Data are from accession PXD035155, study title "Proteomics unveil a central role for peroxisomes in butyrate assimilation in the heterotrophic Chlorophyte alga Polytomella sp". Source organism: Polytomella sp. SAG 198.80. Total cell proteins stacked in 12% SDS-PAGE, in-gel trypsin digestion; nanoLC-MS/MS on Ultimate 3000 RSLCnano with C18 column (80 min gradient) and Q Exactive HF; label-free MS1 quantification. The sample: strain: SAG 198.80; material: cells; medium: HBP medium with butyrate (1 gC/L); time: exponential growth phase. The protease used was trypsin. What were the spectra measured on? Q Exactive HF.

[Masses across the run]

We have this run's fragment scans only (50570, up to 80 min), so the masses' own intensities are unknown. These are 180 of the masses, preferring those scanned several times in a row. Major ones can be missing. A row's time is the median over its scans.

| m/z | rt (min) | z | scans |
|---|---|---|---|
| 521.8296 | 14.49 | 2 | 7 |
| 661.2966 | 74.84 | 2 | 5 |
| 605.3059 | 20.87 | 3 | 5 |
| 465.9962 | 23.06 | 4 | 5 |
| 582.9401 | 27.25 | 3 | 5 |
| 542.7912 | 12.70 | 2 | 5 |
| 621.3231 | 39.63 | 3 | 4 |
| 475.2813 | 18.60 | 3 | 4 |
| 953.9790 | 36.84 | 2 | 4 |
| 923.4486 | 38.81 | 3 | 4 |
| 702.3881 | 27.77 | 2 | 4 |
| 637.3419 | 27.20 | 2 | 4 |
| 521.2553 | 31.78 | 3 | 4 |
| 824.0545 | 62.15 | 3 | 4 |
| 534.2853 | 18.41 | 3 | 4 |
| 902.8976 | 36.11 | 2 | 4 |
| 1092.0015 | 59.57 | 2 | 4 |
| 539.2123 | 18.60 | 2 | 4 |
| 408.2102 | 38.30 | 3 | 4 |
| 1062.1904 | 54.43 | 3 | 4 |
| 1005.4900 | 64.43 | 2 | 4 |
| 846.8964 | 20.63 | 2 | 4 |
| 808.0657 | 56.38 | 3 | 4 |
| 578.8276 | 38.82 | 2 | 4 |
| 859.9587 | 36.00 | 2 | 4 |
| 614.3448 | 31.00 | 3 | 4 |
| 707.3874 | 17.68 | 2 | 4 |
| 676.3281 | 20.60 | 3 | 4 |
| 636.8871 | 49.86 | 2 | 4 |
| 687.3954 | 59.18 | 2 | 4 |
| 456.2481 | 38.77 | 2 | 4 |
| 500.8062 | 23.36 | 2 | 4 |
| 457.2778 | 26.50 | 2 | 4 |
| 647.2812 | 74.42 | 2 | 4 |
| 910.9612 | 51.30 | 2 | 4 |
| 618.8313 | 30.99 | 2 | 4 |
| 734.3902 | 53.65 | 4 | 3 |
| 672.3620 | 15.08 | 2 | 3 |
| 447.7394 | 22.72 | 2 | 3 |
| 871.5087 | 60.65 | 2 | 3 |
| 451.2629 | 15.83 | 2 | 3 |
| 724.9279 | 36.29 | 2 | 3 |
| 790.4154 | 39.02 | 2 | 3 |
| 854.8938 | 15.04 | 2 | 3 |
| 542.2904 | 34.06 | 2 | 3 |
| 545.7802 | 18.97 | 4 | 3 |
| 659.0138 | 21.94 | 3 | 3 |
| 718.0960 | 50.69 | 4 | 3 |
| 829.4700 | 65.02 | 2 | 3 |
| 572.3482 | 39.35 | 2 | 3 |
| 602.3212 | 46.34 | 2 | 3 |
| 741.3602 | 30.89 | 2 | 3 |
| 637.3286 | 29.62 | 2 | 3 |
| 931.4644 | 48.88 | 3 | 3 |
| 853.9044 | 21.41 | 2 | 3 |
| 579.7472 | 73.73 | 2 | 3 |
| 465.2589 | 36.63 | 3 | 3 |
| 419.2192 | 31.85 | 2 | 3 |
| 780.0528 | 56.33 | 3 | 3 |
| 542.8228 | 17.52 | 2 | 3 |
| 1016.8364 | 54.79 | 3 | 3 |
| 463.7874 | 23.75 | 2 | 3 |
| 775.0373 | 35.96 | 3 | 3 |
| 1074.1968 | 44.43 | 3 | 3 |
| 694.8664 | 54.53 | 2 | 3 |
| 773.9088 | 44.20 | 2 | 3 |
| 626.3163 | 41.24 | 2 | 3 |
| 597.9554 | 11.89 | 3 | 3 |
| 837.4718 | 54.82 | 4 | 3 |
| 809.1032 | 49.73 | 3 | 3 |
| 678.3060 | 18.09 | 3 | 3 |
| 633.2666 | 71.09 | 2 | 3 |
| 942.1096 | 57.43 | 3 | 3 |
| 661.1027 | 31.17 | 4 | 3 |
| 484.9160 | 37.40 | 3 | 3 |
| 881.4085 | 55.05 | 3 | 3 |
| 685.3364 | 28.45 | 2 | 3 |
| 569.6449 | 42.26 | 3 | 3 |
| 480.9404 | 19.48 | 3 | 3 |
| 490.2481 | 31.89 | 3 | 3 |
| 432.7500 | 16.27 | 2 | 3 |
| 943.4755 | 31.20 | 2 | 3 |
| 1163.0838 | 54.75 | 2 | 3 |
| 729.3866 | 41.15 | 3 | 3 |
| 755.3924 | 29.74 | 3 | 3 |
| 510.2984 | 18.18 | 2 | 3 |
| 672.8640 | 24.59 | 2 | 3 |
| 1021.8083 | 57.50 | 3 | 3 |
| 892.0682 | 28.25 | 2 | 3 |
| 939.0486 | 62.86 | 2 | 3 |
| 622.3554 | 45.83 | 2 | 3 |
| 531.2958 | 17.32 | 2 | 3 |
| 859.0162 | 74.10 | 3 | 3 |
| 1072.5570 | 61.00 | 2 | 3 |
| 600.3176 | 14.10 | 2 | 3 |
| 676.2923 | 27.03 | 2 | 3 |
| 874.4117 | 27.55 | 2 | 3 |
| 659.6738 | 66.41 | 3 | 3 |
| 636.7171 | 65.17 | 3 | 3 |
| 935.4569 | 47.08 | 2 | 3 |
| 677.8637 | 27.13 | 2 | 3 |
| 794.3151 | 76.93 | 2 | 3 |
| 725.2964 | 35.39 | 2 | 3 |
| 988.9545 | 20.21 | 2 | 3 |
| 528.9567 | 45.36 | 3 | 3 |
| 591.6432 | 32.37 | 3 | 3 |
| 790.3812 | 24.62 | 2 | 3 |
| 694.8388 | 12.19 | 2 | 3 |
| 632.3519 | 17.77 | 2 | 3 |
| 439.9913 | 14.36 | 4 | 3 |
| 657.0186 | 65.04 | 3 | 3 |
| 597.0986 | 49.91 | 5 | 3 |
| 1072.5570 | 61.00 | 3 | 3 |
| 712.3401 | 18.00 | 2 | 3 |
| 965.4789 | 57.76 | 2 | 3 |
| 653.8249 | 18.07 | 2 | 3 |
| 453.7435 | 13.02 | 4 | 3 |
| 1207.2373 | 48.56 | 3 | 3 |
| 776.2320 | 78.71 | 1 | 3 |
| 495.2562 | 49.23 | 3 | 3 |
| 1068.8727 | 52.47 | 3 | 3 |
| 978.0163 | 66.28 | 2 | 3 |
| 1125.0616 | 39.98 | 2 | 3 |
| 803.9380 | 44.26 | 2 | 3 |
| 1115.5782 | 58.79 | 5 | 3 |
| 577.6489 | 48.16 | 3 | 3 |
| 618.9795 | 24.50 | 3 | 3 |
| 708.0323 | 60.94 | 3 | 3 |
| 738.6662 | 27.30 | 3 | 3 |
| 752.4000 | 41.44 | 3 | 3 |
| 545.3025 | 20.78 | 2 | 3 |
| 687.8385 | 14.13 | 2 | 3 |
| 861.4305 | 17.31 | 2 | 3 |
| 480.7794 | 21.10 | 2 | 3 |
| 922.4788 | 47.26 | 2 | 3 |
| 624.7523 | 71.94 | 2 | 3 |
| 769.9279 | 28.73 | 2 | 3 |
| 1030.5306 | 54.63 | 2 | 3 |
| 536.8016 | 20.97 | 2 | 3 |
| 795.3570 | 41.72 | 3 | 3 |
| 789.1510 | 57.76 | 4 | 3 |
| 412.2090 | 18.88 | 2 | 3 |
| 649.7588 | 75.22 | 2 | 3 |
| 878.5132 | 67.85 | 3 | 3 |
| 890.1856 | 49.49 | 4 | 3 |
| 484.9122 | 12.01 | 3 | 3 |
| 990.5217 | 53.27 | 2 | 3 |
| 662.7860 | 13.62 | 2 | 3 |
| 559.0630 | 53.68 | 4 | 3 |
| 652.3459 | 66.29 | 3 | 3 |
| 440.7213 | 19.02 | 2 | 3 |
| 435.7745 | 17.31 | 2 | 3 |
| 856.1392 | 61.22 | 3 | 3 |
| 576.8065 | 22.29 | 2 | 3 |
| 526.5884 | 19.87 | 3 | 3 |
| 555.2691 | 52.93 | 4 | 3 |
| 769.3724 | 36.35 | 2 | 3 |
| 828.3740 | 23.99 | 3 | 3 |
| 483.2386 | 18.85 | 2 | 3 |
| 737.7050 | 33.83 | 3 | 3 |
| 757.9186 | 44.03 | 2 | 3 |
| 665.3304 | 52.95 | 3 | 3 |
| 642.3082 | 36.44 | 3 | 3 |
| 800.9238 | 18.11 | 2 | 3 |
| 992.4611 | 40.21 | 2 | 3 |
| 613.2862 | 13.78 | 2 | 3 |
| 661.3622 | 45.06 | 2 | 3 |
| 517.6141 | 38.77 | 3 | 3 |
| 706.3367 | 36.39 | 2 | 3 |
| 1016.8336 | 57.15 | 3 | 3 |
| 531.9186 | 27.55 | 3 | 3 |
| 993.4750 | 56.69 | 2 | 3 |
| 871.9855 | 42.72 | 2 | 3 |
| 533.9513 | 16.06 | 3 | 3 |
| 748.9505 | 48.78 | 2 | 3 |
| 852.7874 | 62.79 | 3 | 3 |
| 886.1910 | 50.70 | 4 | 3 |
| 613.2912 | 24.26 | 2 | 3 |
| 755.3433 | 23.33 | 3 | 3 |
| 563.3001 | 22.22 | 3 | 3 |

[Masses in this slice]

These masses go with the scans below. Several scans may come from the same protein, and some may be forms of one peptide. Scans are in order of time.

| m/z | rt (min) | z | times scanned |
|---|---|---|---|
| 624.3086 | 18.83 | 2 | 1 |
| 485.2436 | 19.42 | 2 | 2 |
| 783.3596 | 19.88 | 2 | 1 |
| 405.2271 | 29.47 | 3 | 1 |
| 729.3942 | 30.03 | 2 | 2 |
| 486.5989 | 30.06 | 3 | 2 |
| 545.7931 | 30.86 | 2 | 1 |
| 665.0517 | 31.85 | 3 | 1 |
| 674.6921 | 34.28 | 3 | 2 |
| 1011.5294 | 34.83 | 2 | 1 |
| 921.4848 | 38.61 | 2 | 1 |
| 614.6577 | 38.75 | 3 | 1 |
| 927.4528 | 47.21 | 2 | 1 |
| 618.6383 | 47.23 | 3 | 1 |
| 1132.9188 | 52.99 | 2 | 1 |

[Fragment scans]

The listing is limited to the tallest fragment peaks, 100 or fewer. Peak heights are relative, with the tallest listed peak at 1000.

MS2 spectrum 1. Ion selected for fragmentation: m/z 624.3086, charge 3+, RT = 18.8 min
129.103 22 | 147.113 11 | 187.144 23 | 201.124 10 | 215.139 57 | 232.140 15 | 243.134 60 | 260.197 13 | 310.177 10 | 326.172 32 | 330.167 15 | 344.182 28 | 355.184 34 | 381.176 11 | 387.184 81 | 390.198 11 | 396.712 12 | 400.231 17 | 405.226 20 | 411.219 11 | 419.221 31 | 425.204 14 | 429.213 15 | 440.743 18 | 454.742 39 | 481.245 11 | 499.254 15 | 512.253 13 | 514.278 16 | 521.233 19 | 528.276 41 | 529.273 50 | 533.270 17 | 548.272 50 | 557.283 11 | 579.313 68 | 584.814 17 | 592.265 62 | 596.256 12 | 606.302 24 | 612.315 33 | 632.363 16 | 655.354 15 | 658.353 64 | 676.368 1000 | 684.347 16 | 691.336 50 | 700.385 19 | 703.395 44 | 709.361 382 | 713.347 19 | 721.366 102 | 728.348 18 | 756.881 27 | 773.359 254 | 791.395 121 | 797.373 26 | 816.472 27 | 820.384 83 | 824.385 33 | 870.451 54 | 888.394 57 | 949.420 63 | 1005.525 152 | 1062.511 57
Likeliest peptide: WGKPSVTNLDPM[Oxidation]EQPR
How sure: highly likely, 90%
Labelled peaks:
mz,ion
355.18,y6-CH4SO^2+
387.18,y6^2+
400.23,y3
512.25,y4-NH3
529.27,y4
655.35,b6
709.36,y6-CH4SO
773.36,y6
824.39,y7-CH4SO
870.45,b8
888.39,y7
Probably co-isolated: IETIDPPAYTK/2 at m/z 624.33, with y1 147.11, b2 243.13, b3 344.18, y5 579.31, y6 676.37, y7 791.40, y9 1005.53

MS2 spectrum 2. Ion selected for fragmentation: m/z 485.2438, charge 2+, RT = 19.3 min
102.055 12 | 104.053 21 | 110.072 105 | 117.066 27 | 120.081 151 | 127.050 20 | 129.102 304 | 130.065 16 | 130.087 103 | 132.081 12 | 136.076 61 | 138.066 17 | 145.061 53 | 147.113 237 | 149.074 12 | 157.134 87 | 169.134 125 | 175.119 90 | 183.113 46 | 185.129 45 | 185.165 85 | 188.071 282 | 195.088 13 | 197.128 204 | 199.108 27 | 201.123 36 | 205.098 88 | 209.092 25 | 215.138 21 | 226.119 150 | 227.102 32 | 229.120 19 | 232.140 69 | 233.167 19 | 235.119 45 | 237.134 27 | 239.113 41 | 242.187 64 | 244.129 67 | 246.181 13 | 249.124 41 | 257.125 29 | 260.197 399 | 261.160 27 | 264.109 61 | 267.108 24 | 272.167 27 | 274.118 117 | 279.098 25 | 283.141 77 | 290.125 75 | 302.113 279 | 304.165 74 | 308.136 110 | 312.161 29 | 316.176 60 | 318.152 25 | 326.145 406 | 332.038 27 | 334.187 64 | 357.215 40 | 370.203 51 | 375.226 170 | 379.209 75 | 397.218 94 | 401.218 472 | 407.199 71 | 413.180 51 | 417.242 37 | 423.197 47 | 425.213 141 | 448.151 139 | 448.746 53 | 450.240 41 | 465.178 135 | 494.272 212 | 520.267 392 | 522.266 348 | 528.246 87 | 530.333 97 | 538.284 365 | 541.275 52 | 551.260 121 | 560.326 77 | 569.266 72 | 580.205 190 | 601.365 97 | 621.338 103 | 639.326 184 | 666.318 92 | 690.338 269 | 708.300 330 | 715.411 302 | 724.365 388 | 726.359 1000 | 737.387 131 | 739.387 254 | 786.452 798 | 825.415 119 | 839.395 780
Likeliest peptide: GSVSTHPVW
How sure: almost certain, 99%
Labelled peaks:
mz,ion
110.07,immonium H
117.07,a2
127.05,b2-H2O
145.06,b2
205.10,y1
226.12,b3-H2O
244.13,b3
304.17,y2
308.14,internal STH-H2O
326.15,internal STH
334.19,internal HPV
401.22,y3
423.20,internal STHP
425.21,internal VSTH
520.27,y4-H2O
538.28,y4
541.28,a6
551.26,b6-H2O
569.27,b6
639.33,y5
666.32,b7
726.36,y6
825.42,y7

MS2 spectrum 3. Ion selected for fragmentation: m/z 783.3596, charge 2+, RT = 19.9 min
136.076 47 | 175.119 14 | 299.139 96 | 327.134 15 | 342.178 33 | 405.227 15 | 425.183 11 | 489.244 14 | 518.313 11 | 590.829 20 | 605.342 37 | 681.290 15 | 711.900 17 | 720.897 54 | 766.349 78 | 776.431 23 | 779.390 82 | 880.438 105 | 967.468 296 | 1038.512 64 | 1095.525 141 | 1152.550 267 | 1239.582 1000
Likeliest peptide: YYSGGASTC[Propionamide]SIVMR
How sure: highly likely, 90%
Labelled peaks:
mz,ion
136.08,immonium Y
175.12,y1
299.14,a2
327.13,b2
405.23,y3
518.31,y4
605.34,y5
779.39,y6
880.44,y7
967.47,y8
1038.51,y9
1095.53,y10
1152.55,y11
1239.58,y12

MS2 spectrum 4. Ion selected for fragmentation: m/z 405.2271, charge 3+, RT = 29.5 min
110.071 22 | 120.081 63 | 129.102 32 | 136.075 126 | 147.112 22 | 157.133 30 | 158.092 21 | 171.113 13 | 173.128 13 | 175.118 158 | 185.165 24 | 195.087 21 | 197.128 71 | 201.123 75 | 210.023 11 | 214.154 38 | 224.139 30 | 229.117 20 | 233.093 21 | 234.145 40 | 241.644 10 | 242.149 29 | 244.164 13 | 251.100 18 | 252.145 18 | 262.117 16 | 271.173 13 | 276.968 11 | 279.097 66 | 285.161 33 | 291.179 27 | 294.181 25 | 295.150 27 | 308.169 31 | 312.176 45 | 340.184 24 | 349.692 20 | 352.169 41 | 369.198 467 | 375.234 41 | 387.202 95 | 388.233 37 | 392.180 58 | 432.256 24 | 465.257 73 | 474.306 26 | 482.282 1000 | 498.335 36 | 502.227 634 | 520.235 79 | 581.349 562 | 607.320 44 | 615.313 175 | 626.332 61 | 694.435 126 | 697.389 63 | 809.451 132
Likeliest peptide: QLYDIVLGHR
How sure: almost certain, 99%
Labelled peaks:
mz,ion
110.07,immonium H
136.08,immonium Y
158.09,y1-NH3
171.11,internal LG
175.12,y1
195.09,internal GH
201.12,internal DI-CO
214.15,a2
224.14,b2-H2O
229.12,internal DI
241.64,y4^2+
242.15,b2
251.10,internal YD-CO
279.10,internal YD
291.18,y5^2+
295.15,y2-NH3
308.17,internal LGH
312.18,y2
352.17,y3-NH3
369.20,y3
387.20,b3-H2O
392.18,internal LYD
465.26,y4-NH3
482.28,y4
502.23,b4-H2O
520.24,b4
581.35,y5
615.31,b5-H2O
694.44,y6
809.45,y7

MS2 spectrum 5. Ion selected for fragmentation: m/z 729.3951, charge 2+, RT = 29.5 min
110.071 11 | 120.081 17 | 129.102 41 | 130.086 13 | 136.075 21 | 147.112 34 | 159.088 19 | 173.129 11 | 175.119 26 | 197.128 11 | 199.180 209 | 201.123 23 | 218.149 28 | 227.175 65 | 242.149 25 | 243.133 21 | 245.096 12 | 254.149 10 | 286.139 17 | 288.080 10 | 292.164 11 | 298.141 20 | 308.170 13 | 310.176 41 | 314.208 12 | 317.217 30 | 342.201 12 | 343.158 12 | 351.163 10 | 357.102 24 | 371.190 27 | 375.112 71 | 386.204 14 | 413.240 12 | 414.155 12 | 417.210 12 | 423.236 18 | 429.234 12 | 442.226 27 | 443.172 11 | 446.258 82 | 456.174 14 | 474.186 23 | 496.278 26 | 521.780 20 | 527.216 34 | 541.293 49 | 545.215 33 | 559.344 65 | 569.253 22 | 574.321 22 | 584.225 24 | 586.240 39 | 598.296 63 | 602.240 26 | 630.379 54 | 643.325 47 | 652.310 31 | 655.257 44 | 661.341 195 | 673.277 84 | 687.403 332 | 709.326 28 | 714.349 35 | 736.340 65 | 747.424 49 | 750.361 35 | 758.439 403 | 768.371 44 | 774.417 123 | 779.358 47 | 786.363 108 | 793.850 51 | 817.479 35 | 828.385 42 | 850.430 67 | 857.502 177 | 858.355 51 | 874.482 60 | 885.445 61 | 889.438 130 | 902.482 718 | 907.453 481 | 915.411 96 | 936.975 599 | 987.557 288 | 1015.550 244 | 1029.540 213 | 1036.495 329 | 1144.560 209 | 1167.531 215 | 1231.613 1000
Likeliest peptide: LISDGDVAGAIEVAK
How sure: almost certain, 99%
Labelled peaks:
mz,ion
129.10,y1-H2O
130.09,y1-NH3
147.11,y1
199.18,a2
201.12,y2-NH3
218.15,y2
227.18,b2
242.15,internal GAI
286.14,internal DVA
288.08,internal DGD
314.21,b3
317.22,y3
342.20,internal IEV
343.16,internal GDVA
371.19,internal GAIE
375.11,internal SDGD
413.24,internal AIEV
429.23,b4
446.26,y4
559.34,y5
630.38,y6
687.40,y7
758.44,y8
857.50,y9
1231.61,y13

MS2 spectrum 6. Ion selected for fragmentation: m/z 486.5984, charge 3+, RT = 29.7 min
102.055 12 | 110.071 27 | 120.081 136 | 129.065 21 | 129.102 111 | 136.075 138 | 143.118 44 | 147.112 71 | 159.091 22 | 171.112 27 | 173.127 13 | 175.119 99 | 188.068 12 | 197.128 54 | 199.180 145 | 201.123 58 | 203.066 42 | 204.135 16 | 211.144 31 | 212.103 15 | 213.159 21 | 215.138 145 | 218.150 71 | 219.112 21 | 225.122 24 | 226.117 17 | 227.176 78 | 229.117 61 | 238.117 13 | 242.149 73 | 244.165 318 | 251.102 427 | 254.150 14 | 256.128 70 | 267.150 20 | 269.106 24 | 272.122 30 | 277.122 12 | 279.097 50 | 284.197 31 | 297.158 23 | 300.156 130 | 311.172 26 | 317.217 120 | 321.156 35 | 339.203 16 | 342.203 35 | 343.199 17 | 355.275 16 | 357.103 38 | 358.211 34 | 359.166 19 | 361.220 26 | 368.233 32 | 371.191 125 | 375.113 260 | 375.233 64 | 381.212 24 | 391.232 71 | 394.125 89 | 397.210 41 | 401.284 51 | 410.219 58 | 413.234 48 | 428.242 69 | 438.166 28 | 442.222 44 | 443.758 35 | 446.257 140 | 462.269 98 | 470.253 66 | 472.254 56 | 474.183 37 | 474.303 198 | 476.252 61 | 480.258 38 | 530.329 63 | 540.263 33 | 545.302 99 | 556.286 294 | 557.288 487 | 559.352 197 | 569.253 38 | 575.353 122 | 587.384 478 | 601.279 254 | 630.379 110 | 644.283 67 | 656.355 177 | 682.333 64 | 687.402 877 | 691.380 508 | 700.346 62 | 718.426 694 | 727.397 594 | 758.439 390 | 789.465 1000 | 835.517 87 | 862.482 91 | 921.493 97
The same neutral mass as scan 5, at another charge and at about the same time. Recurring here: scan 5's y1, y2, y3, y4, y5, y6, y7 and y8.
Likeliest peptide: LISDGDVAGAIEVAK
How sure: almost certain, 99%
Labelled peaks:
mz,ion
102.06,immonium E
129.10,y1-H2O
147.11,y1
199.18,a2
201.12,y2-NH3
218.15,y2
227.18,b2
242.15,internal GAI
272.12,internal GDV
300.16,internal EVA
317.22,y3
342.20,internal IEV
371.19,internal GAIE
375.11,internal SDGD
428.24,y4-H2O
446.26,y4
559.35,y5
601.28,b6
630.38,y6
682.33,b7-H2O
687.40,y7
700.35,b7
758.44,y8

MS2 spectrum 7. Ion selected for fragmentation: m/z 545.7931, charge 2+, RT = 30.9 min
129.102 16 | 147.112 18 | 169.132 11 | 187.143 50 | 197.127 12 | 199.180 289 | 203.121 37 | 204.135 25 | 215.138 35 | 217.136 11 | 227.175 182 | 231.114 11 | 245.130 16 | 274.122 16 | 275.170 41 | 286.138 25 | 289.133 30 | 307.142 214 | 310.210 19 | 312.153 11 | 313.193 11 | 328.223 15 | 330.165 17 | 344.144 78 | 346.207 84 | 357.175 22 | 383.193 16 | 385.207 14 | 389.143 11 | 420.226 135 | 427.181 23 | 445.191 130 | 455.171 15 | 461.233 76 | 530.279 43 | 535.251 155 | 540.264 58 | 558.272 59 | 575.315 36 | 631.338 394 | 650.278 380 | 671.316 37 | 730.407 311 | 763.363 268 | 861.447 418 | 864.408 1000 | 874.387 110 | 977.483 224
Likeliest peptide: ILTIDDLC[Carbamidomethyl]K
How sure: almost certain, 99%
Labelled peaks:
mz,ion
129.10,y1-H2O
147.11,y1
187.14,internal LT-CO
197.13,internal LT-H2O
199.18,a2
215.14,internal LT
227.18,b2
274.12,internal LC[Carbamidomethyl]
289.13,y2-H2O
307.14,y2
310.21,b3-H2O
312.15,internal TID-H2O
328.22,b3
330.17,internal TID
344.14,internal IDD
420.23,y3
445.19,internal TIDD
535.25,y4
650.28,y5
763.36,y6
864.41,y7

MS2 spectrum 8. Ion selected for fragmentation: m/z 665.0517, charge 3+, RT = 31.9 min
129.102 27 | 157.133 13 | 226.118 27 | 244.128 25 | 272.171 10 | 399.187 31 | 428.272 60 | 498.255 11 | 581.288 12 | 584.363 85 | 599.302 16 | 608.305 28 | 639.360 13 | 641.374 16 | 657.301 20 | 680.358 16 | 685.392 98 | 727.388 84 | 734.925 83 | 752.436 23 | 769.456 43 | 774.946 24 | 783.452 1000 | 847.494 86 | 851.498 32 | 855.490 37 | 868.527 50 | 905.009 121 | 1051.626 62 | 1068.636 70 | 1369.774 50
Likeliest peptide: ALDKPVSDVTVVILDRPR
How sure: almost certain, 99%
Labelled peaks:
mz,ion
157.13,a2
244.13,internal DK
272.17,y2
399.19,internal PVSD
428.27,y3
498.26,internal PVSDV
584.36,y10^2+
599.30,internal PVSDVT
639.36,y5-NH3
641.37,y17^3+
685.39,y12^2+
734.93,y13^2+
752.44,y6-NH3
769.46,y6
774.95,y14-NH3^2+
783.45,b15^2+
847.49,y15^2+
851.50,y7-NH3
868.53,y7
905.01,y16^2+
1051.63,y9-NH3
1068.64,y9
1369.77,y12

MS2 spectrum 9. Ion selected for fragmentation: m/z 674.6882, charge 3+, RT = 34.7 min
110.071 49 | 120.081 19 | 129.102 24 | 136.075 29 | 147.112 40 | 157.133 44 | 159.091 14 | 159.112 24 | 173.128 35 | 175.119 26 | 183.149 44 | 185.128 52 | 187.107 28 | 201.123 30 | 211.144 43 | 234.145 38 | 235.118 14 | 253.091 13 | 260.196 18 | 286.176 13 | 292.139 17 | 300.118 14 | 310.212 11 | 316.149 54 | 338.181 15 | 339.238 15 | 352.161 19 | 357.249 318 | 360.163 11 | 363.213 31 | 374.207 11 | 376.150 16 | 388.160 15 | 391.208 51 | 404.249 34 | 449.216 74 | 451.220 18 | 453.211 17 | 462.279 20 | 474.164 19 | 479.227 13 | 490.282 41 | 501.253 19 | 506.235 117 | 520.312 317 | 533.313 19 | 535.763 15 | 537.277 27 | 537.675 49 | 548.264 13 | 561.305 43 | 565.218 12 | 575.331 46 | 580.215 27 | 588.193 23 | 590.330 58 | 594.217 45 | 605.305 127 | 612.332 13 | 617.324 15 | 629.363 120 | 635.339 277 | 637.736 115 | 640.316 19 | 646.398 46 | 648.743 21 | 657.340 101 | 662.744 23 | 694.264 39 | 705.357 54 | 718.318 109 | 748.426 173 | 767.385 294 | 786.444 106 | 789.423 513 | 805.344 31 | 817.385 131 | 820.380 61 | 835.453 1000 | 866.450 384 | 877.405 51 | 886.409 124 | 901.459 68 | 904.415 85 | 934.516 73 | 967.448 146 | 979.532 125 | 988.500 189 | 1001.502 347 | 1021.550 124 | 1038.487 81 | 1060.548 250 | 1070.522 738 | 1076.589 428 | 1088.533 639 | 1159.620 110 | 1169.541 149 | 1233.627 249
Likeliest peptide: LAVGPHVDPDSVSLDYPIK
How sure: almost certain, 99%
Labelled peaks:
mz,ion
110.07,immonium H
129.10,y1-H2O
136.08,immonium Y
147.11,y1
157.13,a2
159.11,internal SV-CO
173.13,internal SL-CO
183.15,internal PI-CO
185.13,b2
187.11,internal SV
201.12,internal SL
211.14,internal PI
235.12,internal PH
260.20,y2
292.14,internal GPH
300.12,internal PDS
316.15,internal SLD
339.24,y3-H2O
352.16,internal HVD
357.25,y3
374.21,internal YPI
376.15,internal DYP
391.21,internal VGPH
449.22,internal PHVD
501.25,b10^2+
520.31,y4
535.76,b11-H2O^2+
575.33,b6
617.32,y11^2+
635.34,y5
748.43,y6
789.42,b8
835.45,y7
934.52,y8
1001.50,b10
1021.55,y9
1070.52,b11-H2O
1088.53,b11
1233.63,y11
Probably co-isolated: ASNPLVMVQAYR/2 at m/z 674.85, with y1 175.12, y2 338.18, y4 537.28, y6 767.39, y7 866.45, y8 979.53, y9 1076.59

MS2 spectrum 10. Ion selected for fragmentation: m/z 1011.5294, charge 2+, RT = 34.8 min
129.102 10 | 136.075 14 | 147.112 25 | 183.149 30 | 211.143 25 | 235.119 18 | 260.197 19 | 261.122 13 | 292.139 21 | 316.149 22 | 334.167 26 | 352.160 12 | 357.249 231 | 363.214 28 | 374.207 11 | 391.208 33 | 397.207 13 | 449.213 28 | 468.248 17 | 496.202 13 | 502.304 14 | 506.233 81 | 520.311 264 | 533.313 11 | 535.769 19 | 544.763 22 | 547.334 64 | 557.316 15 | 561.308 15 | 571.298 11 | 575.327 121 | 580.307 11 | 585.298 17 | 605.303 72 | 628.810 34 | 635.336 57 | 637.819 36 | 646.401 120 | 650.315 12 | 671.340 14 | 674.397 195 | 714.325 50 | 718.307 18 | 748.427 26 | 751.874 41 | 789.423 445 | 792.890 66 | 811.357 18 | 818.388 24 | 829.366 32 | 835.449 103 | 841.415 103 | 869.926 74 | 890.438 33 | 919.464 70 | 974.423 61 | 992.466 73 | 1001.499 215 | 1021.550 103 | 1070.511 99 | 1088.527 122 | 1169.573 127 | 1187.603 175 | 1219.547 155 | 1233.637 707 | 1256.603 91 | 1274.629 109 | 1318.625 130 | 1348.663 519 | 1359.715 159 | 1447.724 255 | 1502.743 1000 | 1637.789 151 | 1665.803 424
Same neutral mass as scan 9, in a different charge state and at about the same time. The peaks in common include that scan's y2, y3, y4, y5, y6, y7, y9 and y11.
Likeliest peptide: LAVGPHVDPDSVSLDYPIK
How sure: almost certain, 99%
Labelled peaks:
mz,ion
129.10,y1-H2O
136.08,immonium Y
147.11,y1
183.15,internal PI-CO
211.14,internal PI
235.12,internal PH
260.20,y2
261.12,internal YP
292.14,internal GPH
316.15,internal SLD
352.16,internal HVD
357.25,y3
374.21,internal YPI
391.21,internal VGPH
449.21,internal PHVD
520.31,y4
535.77,b11-H2O^2+
544.76,b11^2+
547.33,a6
557.32,b6-H2O
575.33,b6
585.30,b12-H2O^2+
628.81,b13-H2O^2+
635.34,y5
637.82,b13^2+
646.40,a7
674.40,b7
748.43,y6
751.87,b15^2+
789.42,b8
792.89,y14^2+
835.45,y7
841.42,y15^2+
869.93,y16^2+
919.46,y17^2+
1001.50,b10
1021.55,y9
1070.51,b11-H2O
1088.53,b11
1169.57,b12-H2O
1187.60,b12
1233.64,y11
1256.60,b13-H2O
1274.63,b13
1348.66,y12
1447.72,y13
1502.74,b15
1665.80,b16

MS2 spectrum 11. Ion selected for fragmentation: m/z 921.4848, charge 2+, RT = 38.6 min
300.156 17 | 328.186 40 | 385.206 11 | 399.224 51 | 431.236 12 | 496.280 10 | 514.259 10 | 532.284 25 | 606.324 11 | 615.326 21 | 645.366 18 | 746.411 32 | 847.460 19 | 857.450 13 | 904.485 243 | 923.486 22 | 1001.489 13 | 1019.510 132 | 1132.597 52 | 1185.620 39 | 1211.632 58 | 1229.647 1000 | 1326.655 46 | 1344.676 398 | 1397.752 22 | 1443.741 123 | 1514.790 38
Likeliest peptide: VDIAVDPLDGTTLTAQGR
How sure: almost certain, 99%
Labelled peaks:
mz,ion
300.16,internal DIA
328.19,b3
399.22,b4
431.24,y4
532.28,y5
606.32,y12-H2O^2+
615.33,y12^2+
645.37,y6
746.41,y7
847.46,y8
904.49,y9
1001.49,y10-H2O
1019.51,y10
1132.60,y11
1211.63,y12-H2O
1229.65,y12
1326.66,y13-H2O
1344.68,y13
1443.74,y14
1514.79,y15

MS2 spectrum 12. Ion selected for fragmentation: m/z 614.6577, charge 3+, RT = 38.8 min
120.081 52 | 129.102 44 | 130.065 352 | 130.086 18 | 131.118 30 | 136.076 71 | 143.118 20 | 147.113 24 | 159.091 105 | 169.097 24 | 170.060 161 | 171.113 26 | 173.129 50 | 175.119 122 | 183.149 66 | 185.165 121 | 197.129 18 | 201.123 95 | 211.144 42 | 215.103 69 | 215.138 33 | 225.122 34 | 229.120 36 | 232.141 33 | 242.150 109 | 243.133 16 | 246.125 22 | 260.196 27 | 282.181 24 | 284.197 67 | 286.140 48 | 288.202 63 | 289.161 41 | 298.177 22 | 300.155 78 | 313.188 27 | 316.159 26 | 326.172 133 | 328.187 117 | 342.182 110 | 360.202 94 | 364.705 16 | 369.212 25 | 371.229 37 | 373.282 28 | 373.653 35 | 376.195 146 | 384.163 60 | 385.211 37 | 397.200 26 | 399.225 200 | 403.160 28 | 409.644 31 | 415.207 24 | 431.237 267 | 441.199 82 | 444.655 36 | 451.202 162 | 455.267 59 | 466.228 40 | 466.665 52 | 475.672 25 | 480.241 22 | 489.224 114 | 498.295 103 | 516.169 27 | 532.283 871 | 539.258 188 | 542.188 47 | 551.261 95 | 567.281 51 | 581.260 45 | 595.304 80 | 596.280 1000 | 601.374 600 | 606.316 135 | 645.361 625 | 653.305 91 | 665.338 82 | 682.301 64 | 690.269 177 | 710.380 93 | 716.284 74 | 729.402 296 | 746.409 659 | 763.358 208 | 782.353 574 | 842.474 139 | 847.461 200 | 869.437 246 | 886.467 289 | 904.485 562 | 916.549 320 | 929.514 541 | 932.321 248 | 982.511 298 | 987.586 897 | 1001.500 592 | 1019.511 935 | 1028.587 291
The same neutral mass as scan 11, at another charge and at about the same time. The peaks in common include that scan's b3, b4, y4, y5, y7, y8, y9 and y10.
Likeliest peptide: VDIAVDPLDGTTLTAQGR
How sure: almost certain, 99%
Labelled peaks:
mz,ion
175.12,y1
215.10,b2
232.14,y2
284.20,internal IAV
286.14,internal AVD
300.16,internal DIA
326.17,internal DPL
328.19,b3
360.20,y3
364.71,y7-H2O^2+
371.23,a4
399.23,b4
431.24,y4
441.20,internal DPLD
498.30,b5
532.28,y5
595.30,b6-H2O
746.41,y7
847.46,y8
886.47,y9-H2O
904.49,y9
1001.50,y10-H2O
1019.51,y10
Probably co-isolated: SLVSLIQQAGGR/2 at m/z 614.85, with b2 201.12, y3 289.16, y7 729.40, y9 929.51, y10 1028.59

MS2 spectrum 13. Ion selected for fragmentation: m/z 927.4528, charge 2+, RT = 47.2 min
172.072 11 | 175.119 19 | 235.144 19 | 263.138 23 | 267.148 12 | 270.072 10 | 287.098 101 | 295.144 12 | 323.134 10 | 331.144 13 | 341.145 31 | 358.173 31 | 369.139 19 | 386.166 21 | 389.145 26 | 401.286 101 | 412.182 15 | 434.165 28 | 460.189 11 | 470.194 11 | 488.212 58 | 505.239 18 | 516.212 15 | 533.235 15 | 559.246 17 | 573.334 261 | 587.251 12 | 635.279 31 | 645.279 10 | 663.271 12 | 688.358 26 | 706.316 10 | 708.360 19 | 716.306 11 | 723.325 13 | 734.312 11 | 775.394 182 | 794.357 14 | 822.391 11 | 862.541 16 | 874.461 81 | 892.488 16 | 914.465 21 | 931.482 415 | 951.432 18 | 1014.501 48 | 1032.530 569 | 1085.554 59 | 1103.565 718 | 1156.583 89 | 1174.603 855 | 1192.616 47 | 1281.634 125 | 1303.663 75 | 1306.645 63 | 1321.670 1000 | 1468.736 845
Likeliest peptide: GNDVFFAATGVSDGDLLR
How sure: almost certain, 99%
Labelled peaks:
mz,ion
172.07,b2
175.12,y1
267.15,internal FF-CO
270.07,b3-NH3
287.10,b3
295.14,internal FF
358.17,a4
369.14,b4-NH3
386.17,b4
401.29,y3
505.24,a5
516.21,b5-NH3
533.24,b5
573.33,y5
663.27,b6-NH3
688.36,y6
734.31,b7-NH3
775.39,y7
874.46,y8
914.47,y9-NH3
931.48,y9
1032.53,y10
1085.55,y11-H2O
1103.57,y11
1156.58,y12-H2O
1174.60,y12
1303.66,y13-H2O
1321.67,y13
1468.74,y14

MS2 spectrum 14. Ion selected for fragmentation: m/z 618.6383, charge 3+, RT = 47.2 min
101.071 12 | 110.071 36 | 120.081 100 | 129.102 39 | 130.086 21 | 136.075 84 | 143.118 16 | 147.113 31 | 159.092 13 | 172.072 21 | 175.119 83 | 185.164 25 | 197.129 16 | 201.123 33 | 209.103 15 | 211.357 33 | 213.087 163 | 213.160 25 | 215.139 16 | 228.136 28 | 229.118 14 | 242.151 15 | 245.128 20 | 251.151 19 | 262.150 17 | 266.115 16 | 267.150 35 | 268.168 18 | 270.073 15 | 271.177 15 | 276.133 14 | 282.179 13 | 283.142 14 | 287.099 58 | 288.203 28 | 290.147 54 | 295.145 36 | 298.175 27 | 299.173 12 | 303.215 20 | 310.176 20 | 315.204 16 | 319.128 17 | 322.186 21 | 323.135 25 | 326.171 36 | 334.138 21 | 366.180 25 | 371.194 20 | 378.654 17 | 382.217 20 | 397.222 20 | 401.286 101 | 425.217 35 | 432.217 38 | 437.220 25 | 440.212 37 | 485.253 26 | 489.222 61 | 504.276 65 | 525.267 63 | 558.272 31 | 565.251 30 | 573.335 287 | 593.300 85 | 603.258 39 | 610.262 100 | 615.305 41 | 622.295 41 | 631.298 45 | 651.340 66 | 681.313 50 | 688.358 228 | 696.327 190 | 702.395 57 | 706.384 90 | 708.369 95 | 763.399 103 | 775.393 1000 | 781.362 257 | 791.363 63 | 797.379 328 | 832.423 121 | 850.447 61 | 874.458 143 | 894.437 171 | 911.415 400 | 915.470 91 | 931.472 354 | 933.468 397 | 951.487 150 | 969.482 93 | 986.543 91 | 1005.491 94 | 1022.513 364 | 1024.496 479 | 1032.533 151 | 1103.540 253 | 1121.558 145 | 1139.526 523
The same neutral mass as scan 13, at another charge and at about the same time. Shared peaks include scan 13's b3, y1, y3, y5, y6, y7, y8 and y10.
Likeliest peptide: GNDVFFAATGVSDGDLLR
How sure: almost certain, 99%
Labelled peaks:
mz,ion
120.08,immonium F
172.07,b2
175.12,y1
270.07,b3-NH3
271.18,y2-NH3
287.10,b3
288.20,y2
290.15,internal FAA
366.18,internal FFA
401.29,y3
437.22,internal FFAA
573.34,y5
688.36,y6
775.39,y7
874.46,y8
1032.53,y10

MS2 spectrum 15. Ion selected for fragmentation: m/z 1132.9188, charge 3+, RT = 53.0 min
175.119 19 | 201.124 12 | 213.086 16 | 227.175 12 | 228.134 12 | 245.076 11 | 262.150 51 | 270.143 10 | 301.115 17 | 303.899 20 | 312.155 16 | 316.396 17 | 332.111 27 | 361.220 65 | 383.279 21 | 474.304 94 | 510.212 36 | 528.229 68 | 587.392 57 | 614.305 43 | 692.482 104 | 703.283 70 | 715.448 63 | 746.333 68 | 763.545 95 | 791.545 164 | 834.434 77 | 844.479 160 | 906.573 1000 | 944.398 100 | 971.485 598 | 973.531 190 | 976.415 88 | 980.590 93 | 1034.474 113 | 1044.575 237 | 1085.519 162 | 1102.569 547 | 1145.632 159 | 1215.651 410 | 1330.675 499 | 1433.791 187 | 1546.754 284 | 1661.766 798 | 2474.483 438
Likeliest peptide: LIRPLVVDPDSLDSTLDSEDLEEEQILVSR with an M+1 precursor
How sure: almost certain, 99%
Labelled peaks:
mz,ion
175.12,y1
201.12,internal SL
213.09,internal DP
227.18,b2
245.08,internal ED
262.15,y2
312.16,internal VDP
361.22,y3
383.28,b3
474.30,y4
528.23,internal PDSLD
587.39,y5
692.48,b6
715.45,y6
791.55,b7
844.48,y7
906.57,b8
973.53,y8
1102.57,y9
1215.65,y10
1330.68,y11
1433.79,b13
1546.75,y13
1661.77,y14

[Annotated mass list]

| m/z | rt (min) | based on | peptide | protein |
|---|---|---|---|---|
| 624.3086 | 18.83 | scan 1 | WGKPSVTNLDPM[Oxidation]EQPR | Fructose-bisphosphatase (A0A7S0V5S2) |
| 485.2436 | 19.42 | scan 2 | GSVSTHPVW | Fructose-bisphosphatase (A0A7S0V5S2) |
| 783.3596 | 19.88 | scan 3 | YYSGGASTC[Propionamide]SIVMR | Fructose-bisphosphatase (A0A7S0V5S2) |
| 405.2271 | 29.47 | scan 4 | QLYDIVLGHR | Uncharacterized protein (A0A7S0VAJ8) |
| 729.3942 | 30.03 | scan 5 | LISDGDVAGAIEVAK | Fructose-bisphosphatase (A0A7S0V5S2) |
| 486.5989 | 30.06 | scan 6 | LISDGDVAGAIEVAK | Fructose-bisphosphatase (A0A7S0V5S2) |
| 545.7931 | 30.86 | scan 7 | ILTIDDLC[Carbamidomethyl]K | Fructose-bisphosphatase (A0A7S0V5S2) |
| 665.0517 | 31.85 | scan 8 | ALDKPVSDVTVVILDRPR | Fructose-bisphosphatase (A0A7S0V5S2) |
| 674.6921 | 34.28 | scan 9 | LAVGPHVDPDSVSLDYPIK | Fructose-bisphosphatase (A0A7S0V5S2) |
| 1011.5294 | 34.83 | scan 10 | LAVGPHVDPDSVSLDYPIK | Fructose-bisphosphatase (A0A7S0V5S2) |
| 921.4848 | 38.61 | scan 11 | VDIAVDPLDGTTLTAQGR | Fructose-bisphosphatase (A0A7S0V5S2) |
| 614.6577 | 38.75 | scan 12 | VDIAVDPLDGTTLTAQGR | Fructose-bisphosphatase (A0A7S0V5S2) |
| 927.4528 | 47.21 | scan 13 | GNDVFFAATGVSDGDLLR | Fructose-bisphosphatase (A0A7S0V5S2) |
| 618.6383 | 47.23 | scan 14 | GNDVFFAATGVSDGDLLR | Fructose-bisphosphatase (A0A7S0V5S2) |
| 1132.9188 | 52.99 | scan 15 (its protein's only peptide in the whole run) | LIRPLVVDPDSLDSTLDSEDLEEEQILVSR with an M+1 precursor | Uncharacterized protein (A0A7S0V5M0) (rests on one peptide) |

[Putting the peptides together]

- Scans 1, 2, 3, 5, 6, 7, 8, 9, 10, 11, 12, 13 and 14: 9 peptides of Fructose-bisphosphatase (PPAR00522_LOCUS13262, A0A7S0V5S2, Polytomella parva). These scans cover residues 55-72, 99-117, 126-143, 160-174, 230-256, 260-273 and 288-312 of its 312 residues.